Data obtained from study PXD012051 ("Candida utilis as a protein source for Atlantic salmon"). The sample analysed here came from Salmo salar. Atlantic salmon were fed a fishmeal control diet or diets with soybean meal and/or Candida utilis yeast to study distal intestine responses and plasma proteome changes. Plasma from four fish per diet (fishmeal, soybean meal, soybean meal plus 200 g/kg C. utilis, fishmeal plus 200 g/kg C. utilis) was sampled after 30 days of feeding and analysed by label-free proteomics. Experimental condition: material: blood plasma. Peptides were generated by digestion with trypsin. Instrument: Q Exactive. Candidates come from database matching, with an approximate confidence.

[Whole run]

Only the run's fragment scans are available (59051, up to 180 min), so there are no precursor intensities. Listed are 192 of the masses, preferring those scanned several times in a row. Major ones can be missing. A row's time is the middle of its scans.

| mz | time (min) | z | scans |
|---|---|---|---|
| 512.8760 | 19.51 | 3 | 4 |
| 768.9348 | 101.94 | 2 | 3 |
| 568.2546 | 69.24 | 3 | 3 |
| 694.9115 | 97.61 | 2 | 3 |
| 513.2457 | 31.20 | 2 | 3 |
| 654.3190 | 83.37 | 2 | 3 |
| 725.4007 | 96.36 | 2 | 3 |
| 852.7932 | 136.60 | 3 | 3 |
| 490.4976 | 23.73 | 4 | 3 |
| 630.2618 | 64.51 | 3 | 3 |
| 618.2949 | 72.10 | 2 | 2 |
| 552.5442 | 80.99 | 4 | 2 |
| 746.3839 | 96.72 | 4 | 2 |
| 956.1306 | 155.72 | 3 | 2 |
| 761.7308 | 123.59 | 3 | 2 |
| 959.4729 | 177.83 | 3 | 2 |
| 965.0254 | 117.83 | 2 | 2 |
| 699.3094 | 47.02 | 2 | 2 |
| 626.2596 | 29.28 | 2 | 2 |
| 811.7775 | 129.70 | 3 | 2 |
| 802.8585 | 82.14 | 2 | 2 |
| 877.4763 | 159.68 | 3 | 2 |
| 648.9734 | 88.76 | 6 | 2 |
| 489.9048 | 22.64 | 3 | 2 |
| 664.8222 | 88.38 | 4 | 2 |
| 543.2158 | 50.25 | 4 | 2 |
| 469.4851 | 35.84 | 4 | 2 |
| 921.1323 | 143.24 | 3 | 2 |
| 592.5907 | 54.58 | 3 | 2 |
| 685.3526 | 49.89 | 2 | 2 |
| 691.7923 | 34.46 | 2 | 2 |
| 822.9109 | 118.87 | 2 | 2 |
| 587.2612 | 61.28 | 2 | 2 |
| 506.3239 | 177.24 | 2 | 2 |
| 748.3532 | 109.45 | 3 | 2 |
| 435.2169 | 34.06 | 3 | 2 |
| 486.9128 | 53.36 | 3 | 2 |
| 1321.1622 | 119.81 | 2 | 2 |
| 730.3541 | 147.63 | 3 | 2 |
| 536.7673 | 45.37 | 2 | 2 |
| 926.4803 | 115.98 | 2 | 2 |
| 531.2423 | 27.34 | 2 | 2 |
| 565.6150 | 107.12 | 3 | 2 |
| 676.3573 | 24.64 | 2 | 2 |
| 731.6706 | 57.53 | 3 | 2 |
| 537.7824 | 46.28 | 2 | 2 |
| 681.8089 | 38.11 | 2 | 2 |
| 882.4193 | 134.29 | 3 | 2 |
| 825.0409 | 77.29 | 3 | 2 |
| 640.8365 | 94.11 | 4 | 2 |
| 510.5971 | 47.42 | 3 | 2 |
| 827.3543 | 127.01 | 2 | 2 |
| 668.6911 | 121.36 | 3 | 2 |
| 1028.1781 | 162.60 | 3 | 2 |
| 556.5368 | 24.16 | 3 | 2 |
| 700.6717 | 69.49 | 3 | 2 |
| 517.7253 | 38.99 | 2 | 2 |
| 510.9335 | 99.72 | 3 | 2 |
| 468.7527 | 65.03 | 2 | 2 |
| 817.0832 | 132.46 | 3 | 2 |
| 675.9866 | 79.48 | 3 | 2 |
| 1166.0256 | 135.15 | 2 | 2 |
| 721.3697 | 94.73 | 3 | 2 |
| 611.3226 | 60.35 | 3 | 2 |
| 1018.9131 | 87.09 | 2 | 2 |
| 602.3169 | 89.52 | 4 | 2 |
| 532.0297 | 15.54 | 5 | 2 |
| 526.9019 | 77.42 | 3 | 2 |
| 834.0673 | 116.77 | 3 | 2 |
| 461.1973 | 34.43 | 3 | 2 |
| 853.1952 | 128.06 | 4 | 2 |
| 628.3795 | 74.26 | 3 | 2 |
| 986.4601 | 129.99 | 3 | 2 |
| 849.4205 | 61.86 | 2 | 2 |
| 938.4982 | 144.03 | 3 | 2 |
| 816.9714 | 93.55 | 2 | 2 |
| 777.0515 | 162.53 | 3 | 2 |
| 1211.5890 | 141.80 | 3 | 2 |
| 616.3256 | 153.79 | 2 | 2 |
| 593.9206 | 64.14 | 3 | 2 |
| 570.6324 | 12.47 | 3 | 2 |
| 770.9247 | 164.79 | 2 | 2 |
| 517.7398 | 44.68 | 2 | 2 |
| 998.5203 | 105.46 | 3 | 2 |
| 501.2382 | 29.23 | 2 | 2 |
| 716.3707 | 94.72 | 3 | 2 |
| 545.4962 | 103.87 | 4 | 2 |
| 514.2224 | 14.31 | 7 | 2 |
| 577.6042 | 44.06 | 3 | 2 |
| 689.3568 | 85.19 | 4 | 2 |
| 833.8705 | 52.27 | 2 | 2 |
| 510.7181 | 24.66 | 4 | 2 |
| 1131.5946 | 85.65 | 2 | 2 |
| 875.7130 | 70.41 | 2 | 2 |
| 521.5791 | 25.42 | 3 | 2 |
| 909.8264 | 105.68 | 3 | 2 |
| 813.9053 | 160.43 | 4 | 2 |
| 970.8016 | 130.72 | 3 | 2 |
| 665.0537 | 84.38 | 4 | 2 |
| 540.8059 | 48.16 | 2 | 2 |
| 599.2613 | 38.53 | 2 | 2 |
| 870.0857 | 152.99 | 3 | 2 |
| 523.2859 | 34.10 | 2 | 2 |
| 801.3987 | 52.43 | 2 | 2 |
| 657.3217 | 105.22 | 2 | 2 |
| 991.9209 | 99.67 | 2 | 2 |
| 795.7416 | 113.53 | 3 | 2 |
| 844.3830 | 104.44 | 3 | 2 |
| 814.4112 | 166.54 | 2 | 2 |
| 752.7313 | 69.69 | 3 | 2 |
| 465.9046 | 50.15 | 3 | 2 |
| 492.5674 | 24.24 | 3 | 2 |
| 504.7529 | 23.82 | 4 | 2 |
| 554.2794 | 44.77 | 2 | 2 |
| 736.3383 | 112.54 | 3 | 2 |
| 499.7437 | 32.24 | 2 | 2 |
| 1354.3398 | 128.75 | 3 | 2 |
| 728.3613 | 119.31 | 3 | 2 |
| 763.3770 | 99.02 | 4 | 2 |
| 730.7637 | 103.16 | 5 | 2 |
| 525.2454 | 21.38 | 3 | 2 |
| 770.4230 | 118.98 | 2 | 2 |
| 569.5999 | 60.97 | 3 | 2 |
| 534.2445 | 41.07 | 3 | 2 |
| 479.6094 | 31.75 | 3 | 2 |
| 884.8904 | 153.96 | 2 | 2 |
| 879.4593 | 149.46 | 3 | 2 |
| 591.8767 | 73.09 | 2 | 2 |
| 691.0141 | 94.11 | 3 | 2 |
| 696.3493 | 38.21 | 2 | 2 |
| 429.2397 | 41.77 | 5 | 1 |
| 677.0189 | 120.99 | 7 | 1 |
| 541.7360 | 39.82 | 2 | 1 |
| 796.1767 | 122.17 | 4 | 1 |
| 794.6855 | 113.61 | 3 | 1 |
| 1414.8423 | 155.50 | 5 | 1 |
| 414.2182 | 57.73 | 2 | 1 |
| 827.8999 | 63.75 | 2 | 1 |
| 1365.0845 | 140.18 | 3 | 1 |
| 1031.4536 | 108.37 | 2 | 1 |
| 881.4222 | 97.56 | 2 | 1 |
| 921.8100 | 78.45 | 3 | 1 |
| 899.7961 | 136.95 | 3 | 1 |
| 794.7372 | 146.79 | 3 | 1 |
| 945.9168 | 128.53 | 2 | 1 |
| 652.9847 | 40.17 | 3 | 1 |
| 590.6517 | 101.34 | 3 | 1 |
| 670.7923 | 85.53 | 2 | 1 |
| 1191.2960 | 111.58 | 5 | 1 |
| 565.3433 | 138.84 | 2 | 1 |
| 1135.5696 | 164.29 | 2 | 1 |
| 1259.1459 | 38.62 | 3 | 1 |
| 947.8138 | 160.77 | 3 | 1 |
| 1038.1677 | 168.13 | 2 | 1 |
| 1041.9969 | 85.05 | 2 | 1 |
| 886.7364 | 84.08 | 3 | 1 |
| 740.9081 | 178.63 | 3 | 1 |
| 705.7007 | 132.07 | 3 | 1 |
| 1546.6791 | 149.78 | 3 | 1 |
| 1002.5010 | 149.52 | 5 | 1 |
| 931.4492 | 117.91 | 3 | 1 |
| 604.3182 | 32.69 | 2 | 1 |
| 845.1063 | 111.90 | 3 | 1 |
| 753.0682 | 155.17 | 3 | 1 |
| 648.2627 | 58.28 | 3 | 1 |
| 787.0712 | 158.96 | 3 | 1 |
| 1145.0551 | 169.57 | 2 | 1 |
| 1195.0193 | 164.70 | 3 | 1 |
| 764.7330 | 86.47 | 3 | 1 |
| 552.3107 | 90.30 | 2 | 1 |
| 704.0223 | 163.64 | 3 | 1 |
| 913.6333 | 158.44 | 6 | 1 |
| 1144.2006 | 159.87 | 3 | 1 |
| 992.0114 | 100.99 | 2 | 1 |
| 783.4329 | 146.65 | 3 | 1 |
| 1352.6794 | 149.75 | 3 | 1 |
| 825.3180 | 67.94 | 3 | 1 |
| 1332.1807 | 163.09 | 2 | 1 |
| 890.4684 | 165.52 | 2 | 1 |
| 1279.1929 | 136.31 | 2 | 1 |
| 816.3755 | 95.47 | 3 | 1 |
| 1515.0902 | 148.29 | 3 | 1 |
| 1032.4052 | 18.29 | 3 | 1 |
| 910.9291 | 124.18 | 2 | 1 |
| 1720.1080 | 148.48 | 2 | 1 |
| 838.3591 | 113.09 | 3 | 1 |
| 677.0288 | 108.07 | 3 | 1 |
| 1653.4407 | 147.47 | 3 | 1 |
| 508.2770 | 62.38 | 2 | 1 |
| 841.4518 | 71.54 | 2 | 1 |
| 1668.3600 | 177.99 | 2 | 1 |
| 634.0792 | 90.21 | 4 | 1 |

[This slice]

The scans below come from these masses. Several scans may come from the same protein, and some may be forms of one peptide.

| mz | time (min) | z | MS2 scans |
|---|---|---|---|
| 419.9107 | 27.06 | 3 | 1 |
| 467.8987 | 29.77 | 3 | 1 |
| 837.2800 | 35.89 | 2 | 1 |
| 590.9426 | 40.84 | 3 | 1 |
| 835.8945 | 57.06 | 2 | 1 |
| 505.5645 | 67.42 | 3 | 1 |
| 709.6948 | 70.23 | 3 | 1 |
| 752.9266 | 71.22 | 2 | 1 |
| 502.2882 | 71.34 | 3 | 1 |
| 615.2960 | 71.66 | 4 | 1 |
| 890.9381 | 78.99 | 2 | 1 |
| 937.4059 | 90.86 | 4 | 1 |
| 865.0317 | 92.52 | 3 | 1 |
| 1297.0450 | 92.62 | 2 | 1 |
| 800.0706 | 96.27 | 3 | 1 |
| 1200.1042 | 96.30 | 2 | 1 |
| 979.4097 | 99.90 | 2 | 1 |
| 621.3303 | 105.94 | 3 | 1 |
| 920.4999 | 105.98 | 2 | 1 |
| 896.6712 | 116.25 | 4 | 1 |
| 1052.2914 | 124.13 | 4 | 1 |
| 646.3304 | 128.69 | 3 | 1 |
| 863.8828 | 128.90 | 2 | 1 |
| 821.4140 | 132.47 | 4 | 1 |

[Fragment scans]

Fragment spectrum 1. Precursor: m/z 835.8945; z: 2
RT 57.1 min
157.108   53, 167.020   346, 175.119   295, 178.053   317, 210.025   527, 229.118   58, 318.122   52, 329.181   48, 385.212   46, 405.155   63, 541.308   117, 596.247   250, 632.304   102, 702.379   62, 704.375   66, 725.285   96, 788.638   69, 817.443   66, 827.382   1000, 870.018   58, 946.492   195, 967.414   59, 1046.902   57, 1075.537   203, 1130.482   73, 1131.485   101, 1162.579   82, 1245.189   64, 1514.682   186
Best hit: RALAEYLEESSSC(cam)R, probability 0.99
Protein: Complement component C8 beta chain (c8b, A0A1S3R506)
Fragment ions: 827.382 (prec-NH3^2+) | 175.119 (y1) | 596.247 (y5) | 1075.537 (b9) | 946.492 (b8) | 1514.682 (y13) | 541.308 (b5) | 1131.485 (y9 iso1) | 725.285 (y6) | 1162.579 (b10) | 1130.482 (y9) | 817.443 (b7) | 704.375 (b6) | 405.155 (y3-NH3) | 967.414 (y8) | 157.108 (y1-H2O) | 318.122 (y2-NH3)

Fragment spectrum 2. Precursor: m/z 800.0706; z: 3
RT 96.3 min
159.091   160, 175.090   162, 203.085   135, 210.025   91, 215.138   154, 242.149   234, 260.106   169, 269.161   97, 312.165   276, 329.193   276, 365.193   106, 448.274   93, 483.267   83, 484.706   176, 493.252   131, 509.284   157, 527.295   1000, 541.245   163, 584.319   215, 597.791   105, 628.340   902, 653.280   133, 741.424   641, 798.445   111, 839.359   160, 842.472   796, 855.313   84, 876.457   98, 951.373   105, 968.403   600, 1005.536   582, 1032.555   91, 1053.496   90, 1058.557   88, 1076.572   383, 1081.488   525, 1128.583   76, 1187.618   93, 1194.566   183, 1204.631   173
Best hit: LNHQC(cam)WEILQAYTITPTPGR, probability 0.99
Protein: Complement component C8 gamma chain (CO8G, B9EM38)
Fragment ions: 527.295 (y5) | 628.340 (y6) | 842.472 (y8) | 741.424 (y7) | 968.403 (b7) | 1005.536 (y9) | 1081.488 (b8) | 1076.572 (y10) | 329.193 (y3) | 312.165 (y3-NH3) | 242.149 (int(LQ)) | 1194.566 (b9) | 484.706 (b7^2+) | 1204.631 (y11) | 541.245 (b8^2+) | 839.359 (b6) | 159.091 (Imm-W) | 509.284 (y5-H2O) | 215.138 (int(TI)) | 653.280 (b5) | 493.252 (b4) | 365.193 (b3) | 951.373 (b7-NH3) | 597.791 (b9^2+) | 1053.496 (a8) | 1058.557 (y10-H2O)

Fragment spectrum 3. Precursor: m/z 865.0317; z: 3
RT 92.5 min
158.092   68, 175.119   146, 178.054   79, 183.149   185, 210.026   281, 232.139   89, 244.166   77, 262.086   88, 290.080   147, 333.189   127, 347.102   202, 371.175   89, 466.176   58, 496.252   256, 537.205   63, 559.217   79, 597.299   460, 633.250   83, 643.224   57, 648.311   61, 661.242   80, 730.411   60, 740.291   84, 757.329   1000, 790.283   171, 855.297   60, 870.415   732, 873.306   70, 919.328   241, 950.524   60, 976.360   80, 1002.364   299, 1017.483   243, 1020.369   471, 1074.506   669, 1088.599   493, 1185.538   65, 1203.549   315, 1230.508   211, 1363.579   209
Best hit: FDC(cam)THEETPLC(cam)EGFLC(cam)TYTGR, probability 0.99
Protein: Complement component C8 beta chain (c8b, A0A1S3R506)
Fragment ions: 757.329 (y6) | 870.415 (y7) | 1074.506 (y9) | 1020.369 (b8) | 597.299 (y5) | 1203.549 (y10) | 1002.364 (b8-H2O) | 496.252 (y4) | 1017.483 (y8) | 919.328 (b7) | 1230.508 (b10) | 1363.579 (y11) | 347.102 (int(C(cam)EG)) | 790.283 (b6) | 290.080 (int(C(cam)E)) | 175.119 (y1) | 333.189 (y3) | 371.175 (int(PLC(cam))) | 232.139 (y2) | 262.086 (int(C(cam)T)) | 633.250 (a5) | 661.242 (b5) | 559.217 (b9^2+) | 158.092 (y1-NH3) | 1185.538 (y10-H2O) | 643.224 (b5-H2O)

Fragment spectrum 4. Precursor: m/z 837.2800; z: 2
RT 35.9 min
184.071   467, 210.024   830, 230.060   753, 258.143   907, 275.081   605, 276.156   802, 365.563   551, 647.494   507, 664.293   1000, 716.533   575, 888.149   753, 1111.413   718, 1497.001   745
Best hit: C(cam)NGDDDC(cam)GDWSDEK as its M+1 isotope, probability 0.90
Protein: Complement component C8 beta chain (c8b, A0A1S3R506)
Fragment ions: 664.293 (y5) | 258.143 (y2-H2O) | 276.156 (y2) | 1111.413 (y9) | 275.081 (b2)

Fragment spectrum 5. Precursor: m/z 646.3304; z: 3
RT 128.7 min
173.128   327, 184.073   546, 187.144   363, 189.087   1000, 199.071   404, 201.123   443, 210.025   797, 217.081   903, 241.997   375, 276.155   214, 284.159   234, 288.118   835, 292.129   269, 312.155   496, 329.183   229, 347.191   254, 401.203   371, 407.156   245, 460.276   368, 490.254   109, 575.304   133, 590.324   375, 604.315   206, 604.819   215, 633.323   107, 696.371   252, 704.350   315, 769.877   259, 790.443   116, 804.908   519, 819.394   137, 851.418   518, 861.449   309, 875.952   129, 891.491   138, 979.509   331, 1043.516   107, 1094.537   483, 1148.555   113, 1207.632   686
Best hit: DTLSEAILDKFEDLAEK, probability 0.99
Protein: Complement component C8 gamma chain (CO8G, B9EM38)
Fragment ions: 189.087 (a2) | 217.081 (b2) | 288.118 (int(SEA)) | 1207.632 (y10) | 851.418 (y7) | 312.155 (b3-H2O) | 1094.537 (y9) | 201.123 (int(LS)) | 199.071 (b2-H2O) | 401.203 (int(LSEA)) | 460.276 (y4) | 979.509 (y8) | 173.128 (int(LS-CO)) | 704.350 (y6) | 347.191 (y3) | 696.371 (y12^2+) | 329.183 (y3-H2O) | 604.819 (y10^2+ iso1) | 276.155 (y2) | 604.315 (y10^2+) | 575.304 (y5) | 490.254 (y8^2+)

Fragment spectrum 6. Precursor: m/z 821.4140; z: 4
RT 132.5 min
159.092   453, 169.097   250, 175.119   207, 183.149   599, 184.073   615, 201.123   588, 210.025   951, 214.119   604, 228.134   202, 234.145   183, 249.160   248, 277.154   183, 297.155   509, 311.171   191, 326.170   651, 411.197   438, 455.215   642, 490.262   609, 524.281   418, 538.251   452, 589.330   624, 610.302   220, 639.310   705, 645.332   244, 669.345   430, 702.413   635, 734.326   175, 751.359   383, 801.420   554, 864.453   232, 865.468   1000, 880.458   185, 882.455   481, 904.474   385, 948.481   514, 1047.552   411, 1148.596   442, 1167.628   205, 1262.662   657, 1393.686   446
Best hit: VNPIDETLPAQNIDIQQMGGPWYLVNAASK, probability 0.90
Protein: Complement component C8 gamma chain (CO8G, B9EM38)
Fragment ions: 865.468 (y8) | 639.310 (int(PAQNID)) | 1262.662 (y12) | 326.170 (int(PID)) | 455.215 (int(PIDE)) | 702.413 (y7) | 589.330 (y6) | 490.262 (y5) | 214.119 (b2) | 297.155 (int(PAQ)) | 882.455 (b8) | 159.092 (Imm-W) | 1393.686 (y13) | 1148.596 (y10) | 411.197 (int(PAQN)) | 669.345 (int(PIDETL)) | 524.281 (int(PAQNI)) | 751.359 (b7-H2O) | 864.453 (b8-H2O) | 311.171 (b3) | 234.145 (y2)

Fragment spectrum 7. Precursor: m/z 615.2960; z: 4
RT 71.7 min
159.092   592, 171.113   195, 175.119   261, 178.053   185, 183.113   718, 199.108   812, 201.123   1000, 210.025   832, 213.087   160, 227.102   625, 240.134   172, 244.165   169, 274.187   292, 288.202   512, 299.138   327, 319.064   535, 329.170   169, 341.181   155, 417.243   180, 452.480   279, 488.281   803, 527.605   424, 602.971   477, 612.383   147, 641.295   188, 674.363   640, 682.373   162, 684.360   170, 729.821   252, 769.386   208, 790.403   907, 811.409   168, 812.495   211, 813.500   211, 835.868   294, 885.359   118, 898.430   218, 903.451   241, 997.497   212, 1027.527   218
Best hit: TPADGKTDGQRDSEPDLWAELR as its M+1 isotope, probability 0.90
Protein: Scavenger receptor cysteine-rich type 1 protein M130 isoform X1 (LOC106570622, A0A1S3M5V7)
Fragment ions: 199.108 (b2) | 488.281 (y4) | 674.363 (y5) | 159.092 (Imm-W) | 288.202 (y2) | 835.868 (b16^2+) | 175.119 (y1) | 729.821 (b14^2+) | 171.113 (a2) | 417.243 (y3) | 329.170 (y5-NH3^2+)

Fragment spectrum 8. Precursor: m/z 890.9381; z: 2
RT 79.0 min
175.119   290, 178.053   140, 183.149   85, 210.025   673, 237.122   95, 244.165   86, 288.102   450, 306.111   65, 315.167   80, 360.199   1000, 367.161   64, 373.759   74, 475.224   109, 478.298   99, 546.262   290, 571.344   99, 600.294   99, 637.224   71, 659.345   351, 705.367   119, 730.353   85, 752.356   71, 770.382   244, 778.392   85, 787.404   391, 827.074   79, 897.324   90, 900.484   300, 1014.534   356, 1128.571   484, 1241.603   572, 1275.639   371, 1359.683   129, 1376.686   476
Best hit: MSSVTFNNIQLADGQR, probability 0.99
Protein: Thrombospondin-4-B (LOC106561998, A0A1S3KTG9)
Fragment ions: 360.199 (y3) | 1128.571 (y10) | 1376.686 (y12) | 288.102 (b3-H2O) | 787.404 (y7) | 1275.639 (y11) | 1014.534 (y9) | 659.345 (y6) | 900.484 (y8) | 546.262 (y5) | 175.119 (y1) | 770.382 (y7-NH3) | 475.224 (y4) | 306.111 (b3)

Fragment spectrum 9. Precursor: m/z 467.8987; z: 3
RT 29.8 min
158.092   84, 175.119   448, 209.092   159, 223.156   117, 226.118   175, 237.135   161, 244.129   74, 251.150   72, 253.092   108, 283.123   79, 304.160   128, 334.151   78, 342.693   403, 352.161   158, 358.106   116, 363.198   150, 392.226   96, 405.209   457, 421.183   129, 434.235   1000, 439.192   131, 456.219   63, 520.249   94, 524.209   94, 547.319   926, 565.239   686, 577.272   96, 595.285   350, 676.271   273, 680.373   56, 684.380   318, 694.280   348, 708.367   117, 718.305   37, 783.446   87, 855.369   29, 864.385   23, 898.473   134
Best hit: DKEMDVHIASTR, probability 0.75
Fragment ions: 434.235 (y4) | 547.319 (y5) | 175.119 (y1) | 342.693 (y6^2+) | 684.380 (y6) | 226.118 (b2-H2O) | 237.135 (int(VH)) | 352.161 (int(DVH)) | 363.198 (y3) | 898.473 (y8) | 223.156 (int(HI-CO)) | 392.226 (y7^2+) | 520.249 (b9^2+) | 783.446 (y7) | 158.092 (y1-NH3) | 244.129 (b2) | 251.150 (int(HI)) | 718.305 (b6) | 855.369 (b7)

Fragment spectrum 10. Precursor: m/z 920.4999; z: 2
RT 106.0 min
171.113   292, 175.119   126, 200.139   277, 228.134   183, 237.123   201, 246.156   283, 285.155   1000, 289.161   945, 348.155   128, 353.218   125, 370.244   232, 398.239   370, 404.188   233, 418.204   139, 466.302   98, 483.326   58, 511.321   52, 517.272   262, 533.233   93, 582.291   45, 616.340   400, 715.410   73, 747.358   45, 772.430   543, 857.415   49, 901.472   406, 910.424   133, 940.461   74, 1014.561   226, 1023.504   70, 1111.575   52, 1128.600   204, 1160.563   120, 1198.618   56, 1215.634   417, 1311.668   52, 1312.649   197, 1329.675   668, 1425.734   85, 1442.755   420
Best hit: GINILNSNLEGVVIDNR, probability 0.99
Protein: Complement component C8 beta chain (c8b, A0A1S3R506)
Fragment ions: 285.155 (b3) | 289.161 (y2) | 1329.675 (y12) | 772.430 (y7) | 1442.755 (y13) | 1215.634 (y11) | 901.472 (y8) | 616.340 (y5) | 398.239 (b4) | 171.113 (b2) | 200.139 (int(IN-CO)) | 517.272 (y4) | 404.188 (y3) | 370.244 (a4) | 1014.561 (y9) | 1128.600 (y10) | 1312.649 (y12-NH3) | 228.134 (int(IN)) | 175.119 (y1) | 1425.734 (y13-NH3) | 715.410 (y6) | 483.326 (a5) | 1111.575 (y10-NH3) | 511.321 (b5) | 1311.668 (y12-H2O)

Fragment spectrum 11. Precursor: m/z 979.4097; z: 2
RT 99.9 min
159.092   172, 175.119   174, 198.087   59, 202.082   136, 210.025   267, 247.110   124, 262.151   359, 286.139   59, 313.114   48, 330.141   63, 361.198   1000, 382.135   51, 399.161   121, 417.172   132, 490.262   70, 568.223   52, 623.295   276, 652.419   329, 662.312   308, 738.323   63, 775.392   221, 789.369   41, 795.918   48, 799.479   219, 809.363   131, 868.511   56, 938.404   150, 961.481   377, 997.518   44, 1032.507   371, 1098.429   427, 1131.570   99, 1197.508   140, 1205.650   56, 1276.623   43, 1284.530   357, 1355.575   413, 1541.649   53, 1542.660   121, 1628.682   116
Best hit: SNQSWASVC(cam)EADFDWR, probability 0.99
Protein: Scavenger receptor cysteine-rich type 1 protein M130 isoform X1 (LOC106570622, A0A1S3M5V7)
Fragment ions: 361.198 (y2) | 1098.429 (y8) | 1355.575 (y11) | 1284.530 (y10) | 623.295 (y4) | 175.119 (y1) | 159.092 (Imm-W) | 938.404 (y7) | 1197.508 (y9) | 202.082 (b2) | 417.172 (b4) | 809.363 (y6) | 399.161 (b4-H2O) | 1628.682 (y13) | 738.323 (y5) | 330.141 (b3) | 1541.649 (y12) | 313.114 (b3-NH3)

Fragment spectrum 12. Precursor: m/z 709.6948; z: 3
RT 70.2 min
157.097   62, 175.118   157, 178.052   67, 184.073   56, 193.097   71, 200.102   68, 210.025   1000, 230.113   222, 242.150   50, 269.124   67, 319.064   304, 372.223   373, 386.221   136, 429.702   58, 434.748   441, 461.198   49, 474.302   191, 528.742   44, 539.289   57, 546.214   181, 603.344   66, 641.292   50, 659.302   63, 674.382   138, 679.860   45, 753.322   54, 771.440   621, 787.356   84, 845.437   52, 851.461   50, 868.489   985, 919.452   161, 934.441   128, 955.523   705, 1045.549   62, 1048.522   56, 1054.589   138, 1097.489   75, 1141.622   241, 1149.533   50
Best hit: TQNSDLQAQSVSPPAELSVR, probability 0.99
Protein: Scavenger receptor cysteine-rich type 1 protein M130 isoform X1 (LOC106570622, A0A1S3M5V7)
Fragment ions: 868.489 (y8) | 955.523 (y9) | 771.440 (y7) | 434.748 (y8^2+) | 1141.622 (y11) | 230.113 (b2) | 474.302 (y4) | 546.214 (b5) | 175.118 (y1) | 1054.589 (y10) | 674.382 (y6) | 386.221 (y7^2+) | 787.356 (b7) | 200.102 (int(QA)) | 603.344 (y5) | 659.302 (b6) | 242.150 (int(LQ)) | 851.461 (y8-NH3) | 641.292 (b6-H2O)

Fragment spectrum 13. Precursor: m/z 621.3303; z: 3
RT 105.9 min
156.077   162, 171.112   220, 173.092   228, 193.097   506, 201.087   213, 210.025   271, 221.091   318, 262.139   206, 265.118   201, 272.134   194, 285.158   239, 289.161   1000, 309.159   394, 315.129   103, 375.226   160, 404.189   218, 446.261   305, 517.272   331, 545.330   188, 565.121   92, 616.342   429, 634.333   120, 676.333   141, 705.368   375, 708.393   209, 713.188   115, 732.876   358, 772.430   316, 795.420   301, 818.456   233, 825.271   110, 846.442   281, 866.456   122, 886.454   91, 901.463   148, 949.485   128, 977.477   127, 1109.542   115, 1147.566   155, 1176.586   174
Compared with scan 10, this peptide measures about 21.98 Da heavier. The peaks in common include scan 10's b2, b3, y2, y3, y4, y5 and y7.
Best hit: GINILNSNLEGVVIDNR + a sodium ion in place of a proton (+21.982 Da) (site open), probability 0.90
Protein: Complement component C8 beta chain (c8b, A0A1S3R506)
Fragment ions: 289.161 (y2) | 616.342 (y5) | 732.876 (y13^2+) | 517.272 (y4) | 772.430 (y7) | 846.442 (y15^2+) | 285.158 (b3) | 171.112 (b2) | 404.189 (y3) | 265.118 (int(LE(na))) | 272.134 (y2-NH3) | 1147.566 (b11) | 676.333 (y12^2+)

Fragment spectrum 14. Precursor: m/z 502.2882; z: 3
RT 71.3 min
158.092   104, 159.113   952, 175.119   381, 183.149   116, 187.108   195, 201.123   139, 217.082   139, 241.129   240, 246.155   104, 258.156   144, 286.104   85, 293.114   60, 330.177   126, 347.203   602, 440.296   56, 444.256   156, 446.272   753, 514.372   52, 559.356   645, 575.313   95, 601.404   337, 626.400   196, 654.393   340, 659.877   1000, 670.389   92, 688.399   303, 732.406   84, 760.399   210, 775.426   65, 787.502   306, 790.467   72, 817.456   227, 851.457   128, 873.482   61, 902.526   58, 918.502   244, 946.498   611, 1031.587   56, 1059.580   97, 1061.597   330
Best hit: SVTRPLYELVTAR, probability 0.99
Protein: Complement component C8 beta chain (c8b, A0A1S3R506)
Fragment ions: 659.877 (y11^2+) | 159.113 (a2) | 446.272 (y4) | 559.356 (y5) | 946.498 (b8) | 347.203 (y3) | 175.119 (y1) | 654.393 (b6) | 1061.597 (y9) | 688.399 (y6) | 918.502 (a8) | 817.456 (b7) | 626.400 (a6) | 187.108 (b2) | 444.256 (b4) | 258.156 (int(TR)) | 201.123 (int(VT)) | 851.457 (y7) | 330.177 (y3-NH3) | 246.155 (y2) | 158.092 (y1-NH3) | 1059.580 (b9) | 670.389 (y6-H2O) | 293.114 (int(YE)) | 1031.587 (a9)

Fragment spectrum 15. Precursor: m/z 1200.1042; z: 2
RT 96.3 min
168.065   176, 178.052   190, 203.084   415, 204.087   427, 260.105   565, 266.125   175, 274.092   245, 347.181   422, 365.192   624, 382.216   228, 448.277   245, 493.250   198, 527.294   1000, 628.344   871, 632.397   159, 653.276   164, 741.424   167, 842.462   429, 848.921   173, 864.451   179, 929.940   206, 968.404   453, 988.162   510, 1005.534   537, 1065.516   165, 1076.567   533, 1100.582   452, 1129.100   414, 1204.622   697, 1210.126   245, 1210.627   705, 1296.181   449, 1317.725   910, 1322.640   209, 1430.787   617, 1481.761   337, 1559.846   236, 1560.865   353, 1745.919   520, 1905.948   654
Best hit: LNHQC(cam)WEILQAYTITPTPGR as its M+1 isotope, probability 0.99
Protein: Complement component C8 gamma chain (CO8G, B9EM38)
Fragment ions: 527.294 (y5) | 1317.725 (y12) | 628.344 (y6) | 1204.622 (y11) | 1905.948 (y16) | 365.192 (b3) | 1430.787 (y13) | 1005.534 (y9) | 1076.567 (y10) | 1745.919 (y15) | 968.404 (b7) | 842.462 (y8) | 347.181 (b3-H2O) | 1559.846 (y14) | 1322.640 (b10) | 493.250 (b4) | 864.451 (y15-H2O^2+) | 266.125 (int(HQ)) | 741.424 (y7) | 653.276 (b5)

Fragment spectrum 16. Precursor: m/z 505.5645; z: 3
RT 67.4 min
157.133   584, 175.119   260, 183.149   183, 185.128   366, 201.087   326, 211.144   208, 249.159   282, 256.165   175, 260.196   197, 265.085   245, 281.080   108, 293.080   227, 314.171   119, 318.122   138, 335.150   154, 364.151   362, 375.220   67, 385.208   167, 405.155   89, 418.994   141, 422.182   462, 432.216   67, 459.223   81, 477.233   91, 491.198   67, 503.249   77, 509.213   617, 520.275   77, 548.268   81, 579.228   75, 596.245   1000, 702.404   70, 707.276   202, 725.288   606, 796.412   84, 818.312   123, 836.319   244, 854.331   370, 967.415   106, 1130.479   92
Relative to scan 1, this peptide measures about 156.10 Da lighter. Recurring here: scan 1's y1, y5, y6, y8 and y9. Shifted by that mass: scan 1's b5 to 385.208 (b4 here), b6 to 548.268 (b5 here).
Best hit: ALAEYLEESSSC(cam)R, probability 0.99
Protein: Complement component C8 beta chain (c8b, A0A1S3R506)
Fragment ions: 596.245 (y5) | 509.213 (y4) | 725.288 (y6) | 157.133 (a2) | 422.182 (y3) | 854.331 (y7) | 185.128 (b2) | 364.151 (int(AEY)) | 201.087 (int(AE)) | 175.119 (y1) | 836.319 (y7-H2O) | 707.276 (y6-H2O) | 256.165 (b3) | 385.208 (b4) | 335.150 (y2) | 318.122 (y2-NH3) | 314.171 (int(LAE)) | 967.415 (y8) | 1130.479 (y9) | 477.233 (int(LAEY)) | 405.155 (y3-NH3) | 548.268 (b5) | 520.275 (a5) | 491.198 (y4-H2O)

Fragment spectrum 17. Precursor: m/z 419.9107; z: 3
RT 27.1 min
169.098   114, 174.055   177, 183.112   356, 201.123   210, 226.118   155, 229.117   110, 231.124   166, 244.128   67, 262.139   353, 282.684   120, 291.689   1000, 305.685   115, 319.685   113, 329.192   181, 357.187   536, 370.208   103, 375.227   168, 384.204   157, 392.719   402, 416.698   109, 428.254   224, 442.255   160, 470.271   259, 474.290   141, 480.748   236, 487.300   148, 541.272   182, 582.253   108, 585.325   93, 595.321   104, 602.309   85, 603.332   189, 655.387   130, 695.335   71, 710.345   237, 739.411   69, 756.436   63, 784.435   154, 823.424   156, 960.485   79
Best hit: RNTVLAEVVEK, probability 0.90
Protein: Tripartite motif-containing protein 16 (LOC106584636, A0ABM3DT23)
Fragment ions: 392.719 (b7^2+) | 603.332 (y5) | 375.227 (y3) | 442.255 (b8^2+) | 384.204 (b7-NH3^2+) | 784.435 (b7) | 474.290 (y4) | 655.387 (b6) | 319.685 (b6-NH3^2+) | 585.325 (y5-H2O) | 756.436 (a7)

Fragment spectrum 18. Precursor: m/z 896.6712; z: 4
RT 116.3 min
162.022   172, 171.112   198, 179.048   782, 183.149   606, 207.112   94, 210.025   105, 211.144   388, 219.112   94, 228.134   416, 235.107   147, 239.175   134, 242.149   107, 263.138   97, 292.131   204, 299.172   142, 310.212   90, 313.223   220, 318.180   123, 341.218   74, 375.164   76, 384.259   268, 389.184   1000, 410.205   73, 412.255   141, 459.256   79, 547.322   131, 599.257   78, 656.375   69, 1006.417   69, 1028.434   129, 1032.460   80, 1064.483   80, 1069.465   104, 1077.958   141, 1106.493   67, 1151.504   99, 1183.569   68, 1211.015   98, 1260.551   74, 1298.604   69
Best hit: GLGLAYVFAFPNYSHC(cam)ESVDKDHVINC(cam)VPIC(cam) as its M+2 isotope, probability 0.40; else GLGLAYVFAFPN(deam)YSHC(cam)ESVDKDHVINC(cam)VPIC(cam) as its M+1 isotope, probability 0.10; else GLGLAYVFAFPNYSHC(cam)ESVDKDHVIN(deam)C(cam)VPIC(cam) as its M+1 isotope, probability 0.10
Protein: Complement component C8 gamma chain (CO8G, B9EM38), if the peptide is right
Fragment ions, taking the likeliest candidate: 389.184 (y3) | 179.048 (y1) | 183.149 (int(PI-CO)) | 228.134 (b3) | 211.144 (int(PI)) | 384.259 (a5) | 313.223 (a4) | 292.131 (y2) | 171.112 (b2) | 235.107 (int(AY)) | 412.255 (b5) | 318.180 (int(VFA)) | 242.149 (int(GLA)) | 263.138 (int(YV)) | 219.112 (int(FA)) | 207.112 (int(AY-CO)) | 310.212 (int(VPI)) | 1032.460 (y17-H2O^2+) | 599.257 (int(PNYSH)) | 375.164 (int(PNY)) | 341.218 (b4) | 410.205 (int(YVF)) | 656.375 (b7-H2O)

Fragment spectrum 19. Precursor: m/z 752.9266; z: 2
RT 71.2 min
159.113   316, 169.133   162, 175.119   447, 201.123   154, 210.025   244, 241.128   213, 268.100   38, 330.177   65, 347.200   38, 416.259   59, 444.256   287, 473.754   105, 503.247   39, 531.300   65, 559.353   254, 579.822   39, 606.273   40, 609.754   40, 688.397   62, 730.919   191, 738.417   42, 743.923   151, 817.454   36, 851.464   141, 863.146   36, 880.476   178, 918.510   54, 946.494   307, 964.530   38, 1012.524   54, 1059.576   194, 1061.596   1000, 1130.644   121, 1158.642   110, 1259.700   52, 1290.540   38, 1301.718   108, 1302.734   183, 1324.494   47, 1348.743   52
Same neutral mass as scan 14, in a different charge state and at about the same time. The peaks in common include that scan's b8, b9, y1, y3, y5, y6, y7 and y9.
Best hit: SVTRPLYELVTAR, probability 0.99
Protein: Complement component C8 beta chain (c8b, A0A1S3R506)
Fragment ions: 1061.596 (y9) | 175.119 (y1) | 159.113 (a2) | 946.494 (b8) | 444.256 (b4) | 559.353 (y5) | 1059.576 (b9) | 201.123 (int(VT)) | 743.923 (prec-H2O^2+) | 851.464 (y7) | 1158.642 (b10) | 1301.718 (y11-NH3) | 473.754 (b8^2+) | 531.300 (y9^2+) | 330.177 (y3-NH3) | 688.397 (y6) | 416.259 (a4) | 1259.700 (b11) | 579.822 (b10^2+) | 503.247 (int(PLYE)) | 964.530 (y8) | 347.200 (y3) | 817.454 (b7)

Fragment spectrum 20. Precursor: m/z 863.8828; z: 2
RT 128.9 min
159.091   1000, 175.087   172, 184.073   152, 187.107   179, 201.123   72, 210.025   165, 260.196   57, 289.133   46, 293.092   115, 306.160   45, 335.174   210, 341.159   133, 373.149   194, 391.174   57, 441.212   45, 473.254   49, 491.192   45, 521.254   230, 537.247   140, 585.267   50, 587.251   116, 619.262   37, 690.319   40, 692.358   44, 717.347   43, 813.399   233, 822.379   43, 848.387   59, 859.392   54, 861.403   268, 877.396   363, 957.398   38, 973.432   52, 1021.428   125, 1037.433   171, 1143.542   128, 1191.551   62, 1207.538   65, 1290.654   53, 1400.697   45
Best hit: GEWFGLC(cam)PGWWGM(ox)K, probability 0.50; else GEWFGLC(cam)P(ox)GWWGMK, probability 0.20; else GEWFGLC(cam)PGWW(ox)GMK, probability 0.10; else GEWFGLC(cam)PGW(ox)WGMK, probability 0.10
Protein: Scavenger receptor cysteine-rich type 1 protein M130 isoform X1 (LOC106570622, A0A1S3M5V7)
Fragment ions, taking the likeliest candidate: 159.091 (Imm-W) | 877.396 (y7) | 813.399 (y7-CH4SO) | 373.149 (b3) | 1037.433 (y8) | 537.247 (y4) | 341.159 (int(PGW)) | 1143.542 (y10-CH4SO) | 1207.538 (y10) | 391.174 (int(WFG)) | 973.432 (y8-CH4SO) | 690.319 (b6)

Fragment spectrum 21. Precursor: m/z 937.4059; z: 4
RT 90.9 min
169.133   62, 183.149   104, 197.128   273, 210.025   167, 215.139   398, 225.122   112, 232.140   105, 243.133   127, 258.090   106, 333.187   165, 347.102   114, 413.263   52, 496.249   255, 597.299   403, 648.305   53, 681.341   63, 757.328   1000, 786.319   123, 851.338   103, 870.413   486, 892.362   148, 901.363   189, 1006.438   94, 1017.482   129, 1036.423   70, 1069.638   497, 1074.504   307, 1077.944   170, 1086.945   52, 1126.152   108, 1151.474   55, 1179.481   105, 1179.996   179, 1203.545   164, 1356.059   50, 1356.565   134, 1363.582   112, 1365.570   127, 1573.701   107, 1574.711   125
Best hit: EIEPC(cam)SPPSRFDC(cam)THEETPLC(cam)EGFLC(cam)TYTGR as its M+1 isotope, probability 0.90
Protein: Complement component C8 beta chain (c8b, A0A1S3R506)
Fragment ions: 757.328 (y6) | 870.413 (y7) | 597.299 (y5) | 215.139 (a2) | 1074.504 (y9) | 496.249 (y4) | 1077.944 (b18-H2O^2+) | 333.187 (y3) | 1203.545 (y10) | 1356.565 (b23-NH3^2+) | 1017.482 (y8) | 243.133 (b2) | 1574.711 (y13 iso1) | 347.102 (int(C(cam)EG)) | 225.122 (b2-H2O) | 1363.582 (y11) | 1573.701 (y13) | 258.090 (int(PC(cam))) | 232.140 (y2) | 1036.423 (b17^2+) | 1086.945 (b18^2+) | 1356.059 (b23-H2O^2+)

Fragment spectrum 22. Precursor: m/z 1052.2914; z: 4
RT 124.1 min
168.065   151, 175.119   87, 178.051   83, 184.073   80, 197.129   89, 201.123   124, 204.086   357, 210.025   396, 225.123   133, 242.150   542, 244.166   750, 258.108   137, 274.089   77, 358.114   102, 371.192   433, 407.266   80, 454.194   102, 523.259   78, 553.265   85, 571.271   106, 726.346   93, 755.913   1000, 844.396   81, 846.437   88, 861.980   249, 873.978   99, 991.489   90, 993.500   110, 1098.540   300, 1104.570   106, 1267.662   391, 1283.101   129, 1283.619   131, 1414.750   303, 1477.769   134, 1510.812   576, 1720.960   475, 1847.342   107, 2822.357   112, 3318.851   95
Best hit: IQEMGGTVEFADVGTHQLPSGETVPLPPVILAEFERDPK as its M+2 isotope, probability 0.50; else IQEMGGTVEFADVGTHQ(deam)LPSGETVPLPPVILAEFERDPK as its M+1 isotope, probability 0.05
Protein: Beta-Ala-His dipeptidase (CNDP1, B5X118), if the peptide is right
Fragment ions, taking the likeliest candidate: 755.913 (y13^2+) | 244.166 (y2) | 1510.812 (y13) | 242.150 (b2) | 1720.960 (y15) | 371.192 (b3) | 258.108 (int(QE)) | 225.123 (b2-NH3) | 201.123 (int(TV)) | 1104.570 (y9) | 571.271 (int(PSGETV)) | 991.489 (y8) | 197.129 (int(VP)) | 407.266 (int(VPLP))

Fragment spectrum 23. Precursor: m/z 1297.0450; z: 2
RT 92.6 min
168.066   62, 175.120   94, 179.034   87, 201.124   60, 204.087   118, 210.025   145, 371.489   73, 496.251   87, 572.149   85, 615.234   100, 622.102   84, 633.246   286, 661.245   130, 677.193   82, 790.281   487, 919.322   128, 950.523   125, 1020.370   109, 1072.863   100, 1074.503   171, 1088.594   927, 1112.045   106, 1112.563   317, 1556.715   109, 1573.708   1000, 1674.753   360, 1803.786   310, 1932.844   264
Same neutral mass as scan 3, in a different charge state and at about the same time. The peaks in common include that scan's b5, b6, b7, b8, y1, y4 and y9.
Best hit: FDC(cam)THEETPLC(cam)EGFLC(cam)TYTGR, probability 0.90
Protein: Complement component C8 beta chain (c8b, A0A1S3R506)
Fragment ions: 1573.708 (y13) | 790.281 (b6) | 1674.753 (y14) | 1803.786 (y15) | 633.246 (a5) | 1932.844 (y16) | 1074.503 (y9) | 661.245 (b5) | 919.322 (b7) | 1020.370 (b8) | 175.120 (y1) | 496.251 (y4)

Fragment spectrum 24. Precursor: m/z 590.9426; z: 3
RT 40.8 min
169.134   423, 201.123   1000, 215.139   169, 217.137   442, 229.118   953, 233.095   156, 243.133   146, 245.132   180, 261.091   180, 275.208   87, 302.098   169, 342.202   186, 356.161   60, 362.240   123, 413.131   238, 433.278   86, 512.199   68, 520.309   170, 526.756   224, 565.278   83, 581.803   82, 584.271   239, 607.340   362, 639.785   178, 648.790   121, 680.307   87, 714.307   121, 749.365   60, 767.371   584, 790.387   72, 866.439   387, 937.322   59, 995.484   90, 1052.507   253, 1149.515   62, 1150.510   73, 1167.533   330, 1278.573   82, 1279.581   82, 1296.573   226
Best hit: MAALSEDGRYGLNC(cam)GR as its M+1 isotope, probability 0.80
Protein: RNA polymerase II elongation factor ELL2 isoform X1 (LOC106565193, A0A1S3LAL2), if the peptide is right
Fragment ions: 1167.533 (y10) | 1052.507 (y9) | 584.271 (y10^2+) | 1296.573 (y11) | 526.756 (y9^2+) | 639.785 (y11-H2O^2+) | 302.098 (int(EDG)) | 648.790 (y11^2+) | 995.484 (y8) | 1279.581 (y11-H2O iso1) | 1278.573 (y11-H2O) | 1150.510 (y10-NH3) | 1149.515 (y10-H2O)

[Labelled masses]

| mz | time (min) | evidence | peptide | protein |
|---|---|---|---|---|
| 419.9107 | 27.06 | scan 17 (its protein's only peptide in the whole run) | RNTVLAEVVEK | Tripartite motif-containing protein 16 (A0ABM3DT23) (rests on one peptide) |
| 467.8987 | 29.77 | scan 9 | DKEMDVHIASTR (uncertain) | - |
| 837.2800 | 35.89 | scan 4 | C(cam)NGDDDC(cam)GDWSDEK as its M+1 isotope | c8b |
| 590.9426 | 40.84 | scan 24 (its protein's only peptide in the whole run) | MAALSEDGRYGLNC(cam)GR as its M+1 isotope (uncertain) | RNA polymerase II elongation factor ELL2 isoform X1 (A0A1S3LAL2), if the peptide is right (rests on one peptide) |
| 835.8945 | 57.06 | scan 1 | RALAEYLEESSSC(cam)R | c8b |
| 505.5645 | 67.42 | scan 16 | ALAEYLEESSSC(cam)R | c8b |
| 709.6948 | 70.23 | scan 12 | TQNSDLQAQSVSPPAELSVR | Scavenger receptor cysteine-rich type 1 protein M130 isoform X1 (A0A1S3M5V7) |
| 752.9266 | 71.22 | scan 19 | SVTRPLYELVTAR | c8b |
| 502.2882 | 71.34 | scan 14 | SVTRPLYELVTAR | c8b |
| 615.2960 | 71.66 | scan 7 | TPADGKTDGQRDSEPDLWAELR as its M+1 isotope | Scavenger receptor cysteine-rich type 1 protein M130 isoform X1 (A0A1S3M5V7) |
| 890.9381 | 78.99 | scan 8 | MSSVTFNNIQLADGQR | Thrombospondin-4-B (A0A1S3KTG9) |
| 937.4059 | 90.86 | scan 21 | EIEPC(cam)SPPSRFDC(cam)THEETPLC(cam)EGFLC(cam)TYTGR as its M+1 isotope | c8b |
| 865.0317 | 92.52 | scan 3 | FDC(cam)THEETPLC(cam)EGFLC(cam)TYTGR | c8b |
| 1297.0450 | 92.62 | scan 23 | FDC(cam)THEETPLC(cam)EGFLC(cam)TYTGR | c8b |
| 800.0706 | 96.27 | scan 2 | LNHQC(cam)WEILQAYTITPTPGR | CO8G |
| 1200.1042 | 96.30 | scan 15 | LNHQC(cam)WEILQAYTITPTPGR as its M+1 isotope | CO8G |
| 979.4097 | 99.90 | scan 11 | SNQSWASVC(cam)EADFDWR | Scavenger receptor cysteine-rich type 1 protein M130 isoform X1 (A0A1S3M5V7) |
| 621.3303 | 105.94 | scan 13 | GINILNSNLEGVVIDNR, carrying a sodium ion in place of a proton (+21.982 Da) at an undetermined site | c8b |
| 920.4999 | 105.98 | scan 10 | GINILNSNLEGVVIDNR | c8b |
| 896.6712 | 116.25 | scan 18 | GLGLAYVFAFPNYSHC(cam)ESVDKDHVINC(cam)VPIC(cam) as its M+2 isotope (only a guess) | CO8G, if the peptide is right |
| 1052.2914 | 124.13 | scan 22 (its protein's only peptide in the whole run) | IQEMGGTVEFADVGTHQLPSGETVPLPPVILAEFERDPK as its M+2 isotope (uncertain) | CNDP1, if the peptide is right (rests on one peptide) |
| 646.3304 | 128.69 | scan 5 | DTLSEAILDKFEDLAEK | CO8G |
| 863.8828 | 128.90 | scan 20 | GEWFGLC(cam)PGWWGM(ox)K (site uncertain) | Scavenger receptor cysteine-rich type 1 protein M130 isoform X1 (A0A1S3M5V7) |
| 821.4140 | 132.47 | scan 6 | VNPIDETLPAQNIDIQQMGGPWYLVNAASK | CO8G |

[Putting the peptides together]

- Scans 1, 3, 4, 10, 13, 14, 16, 19, 21 and 23: 7 peptides of Complement component C8 beta chain (c8b, A0A1S3R506). These scans cover residues 753-783, 791-804, 829-845, 1116-1128 and 1142-1155 of its 1242 residues.
- Scans 2, 5, 6 and 15: 3 peptides of Complement component C8 gamma chain (CO8G, B9EM38). These scans cover residues 44-73, 109-128 and 173-189 of its 221 residues. Scan 18 may belong here too.
- Scans 7, 11, 12 and 20: 4 peptides of Scavenger receptor cysteine-rich type 1 protein M130 isoform X1 (LOC106570622, A0A1S3M5V7). These scans cover residues 47-68, 99-118, 249-262 and 346-361 of its 527 residues.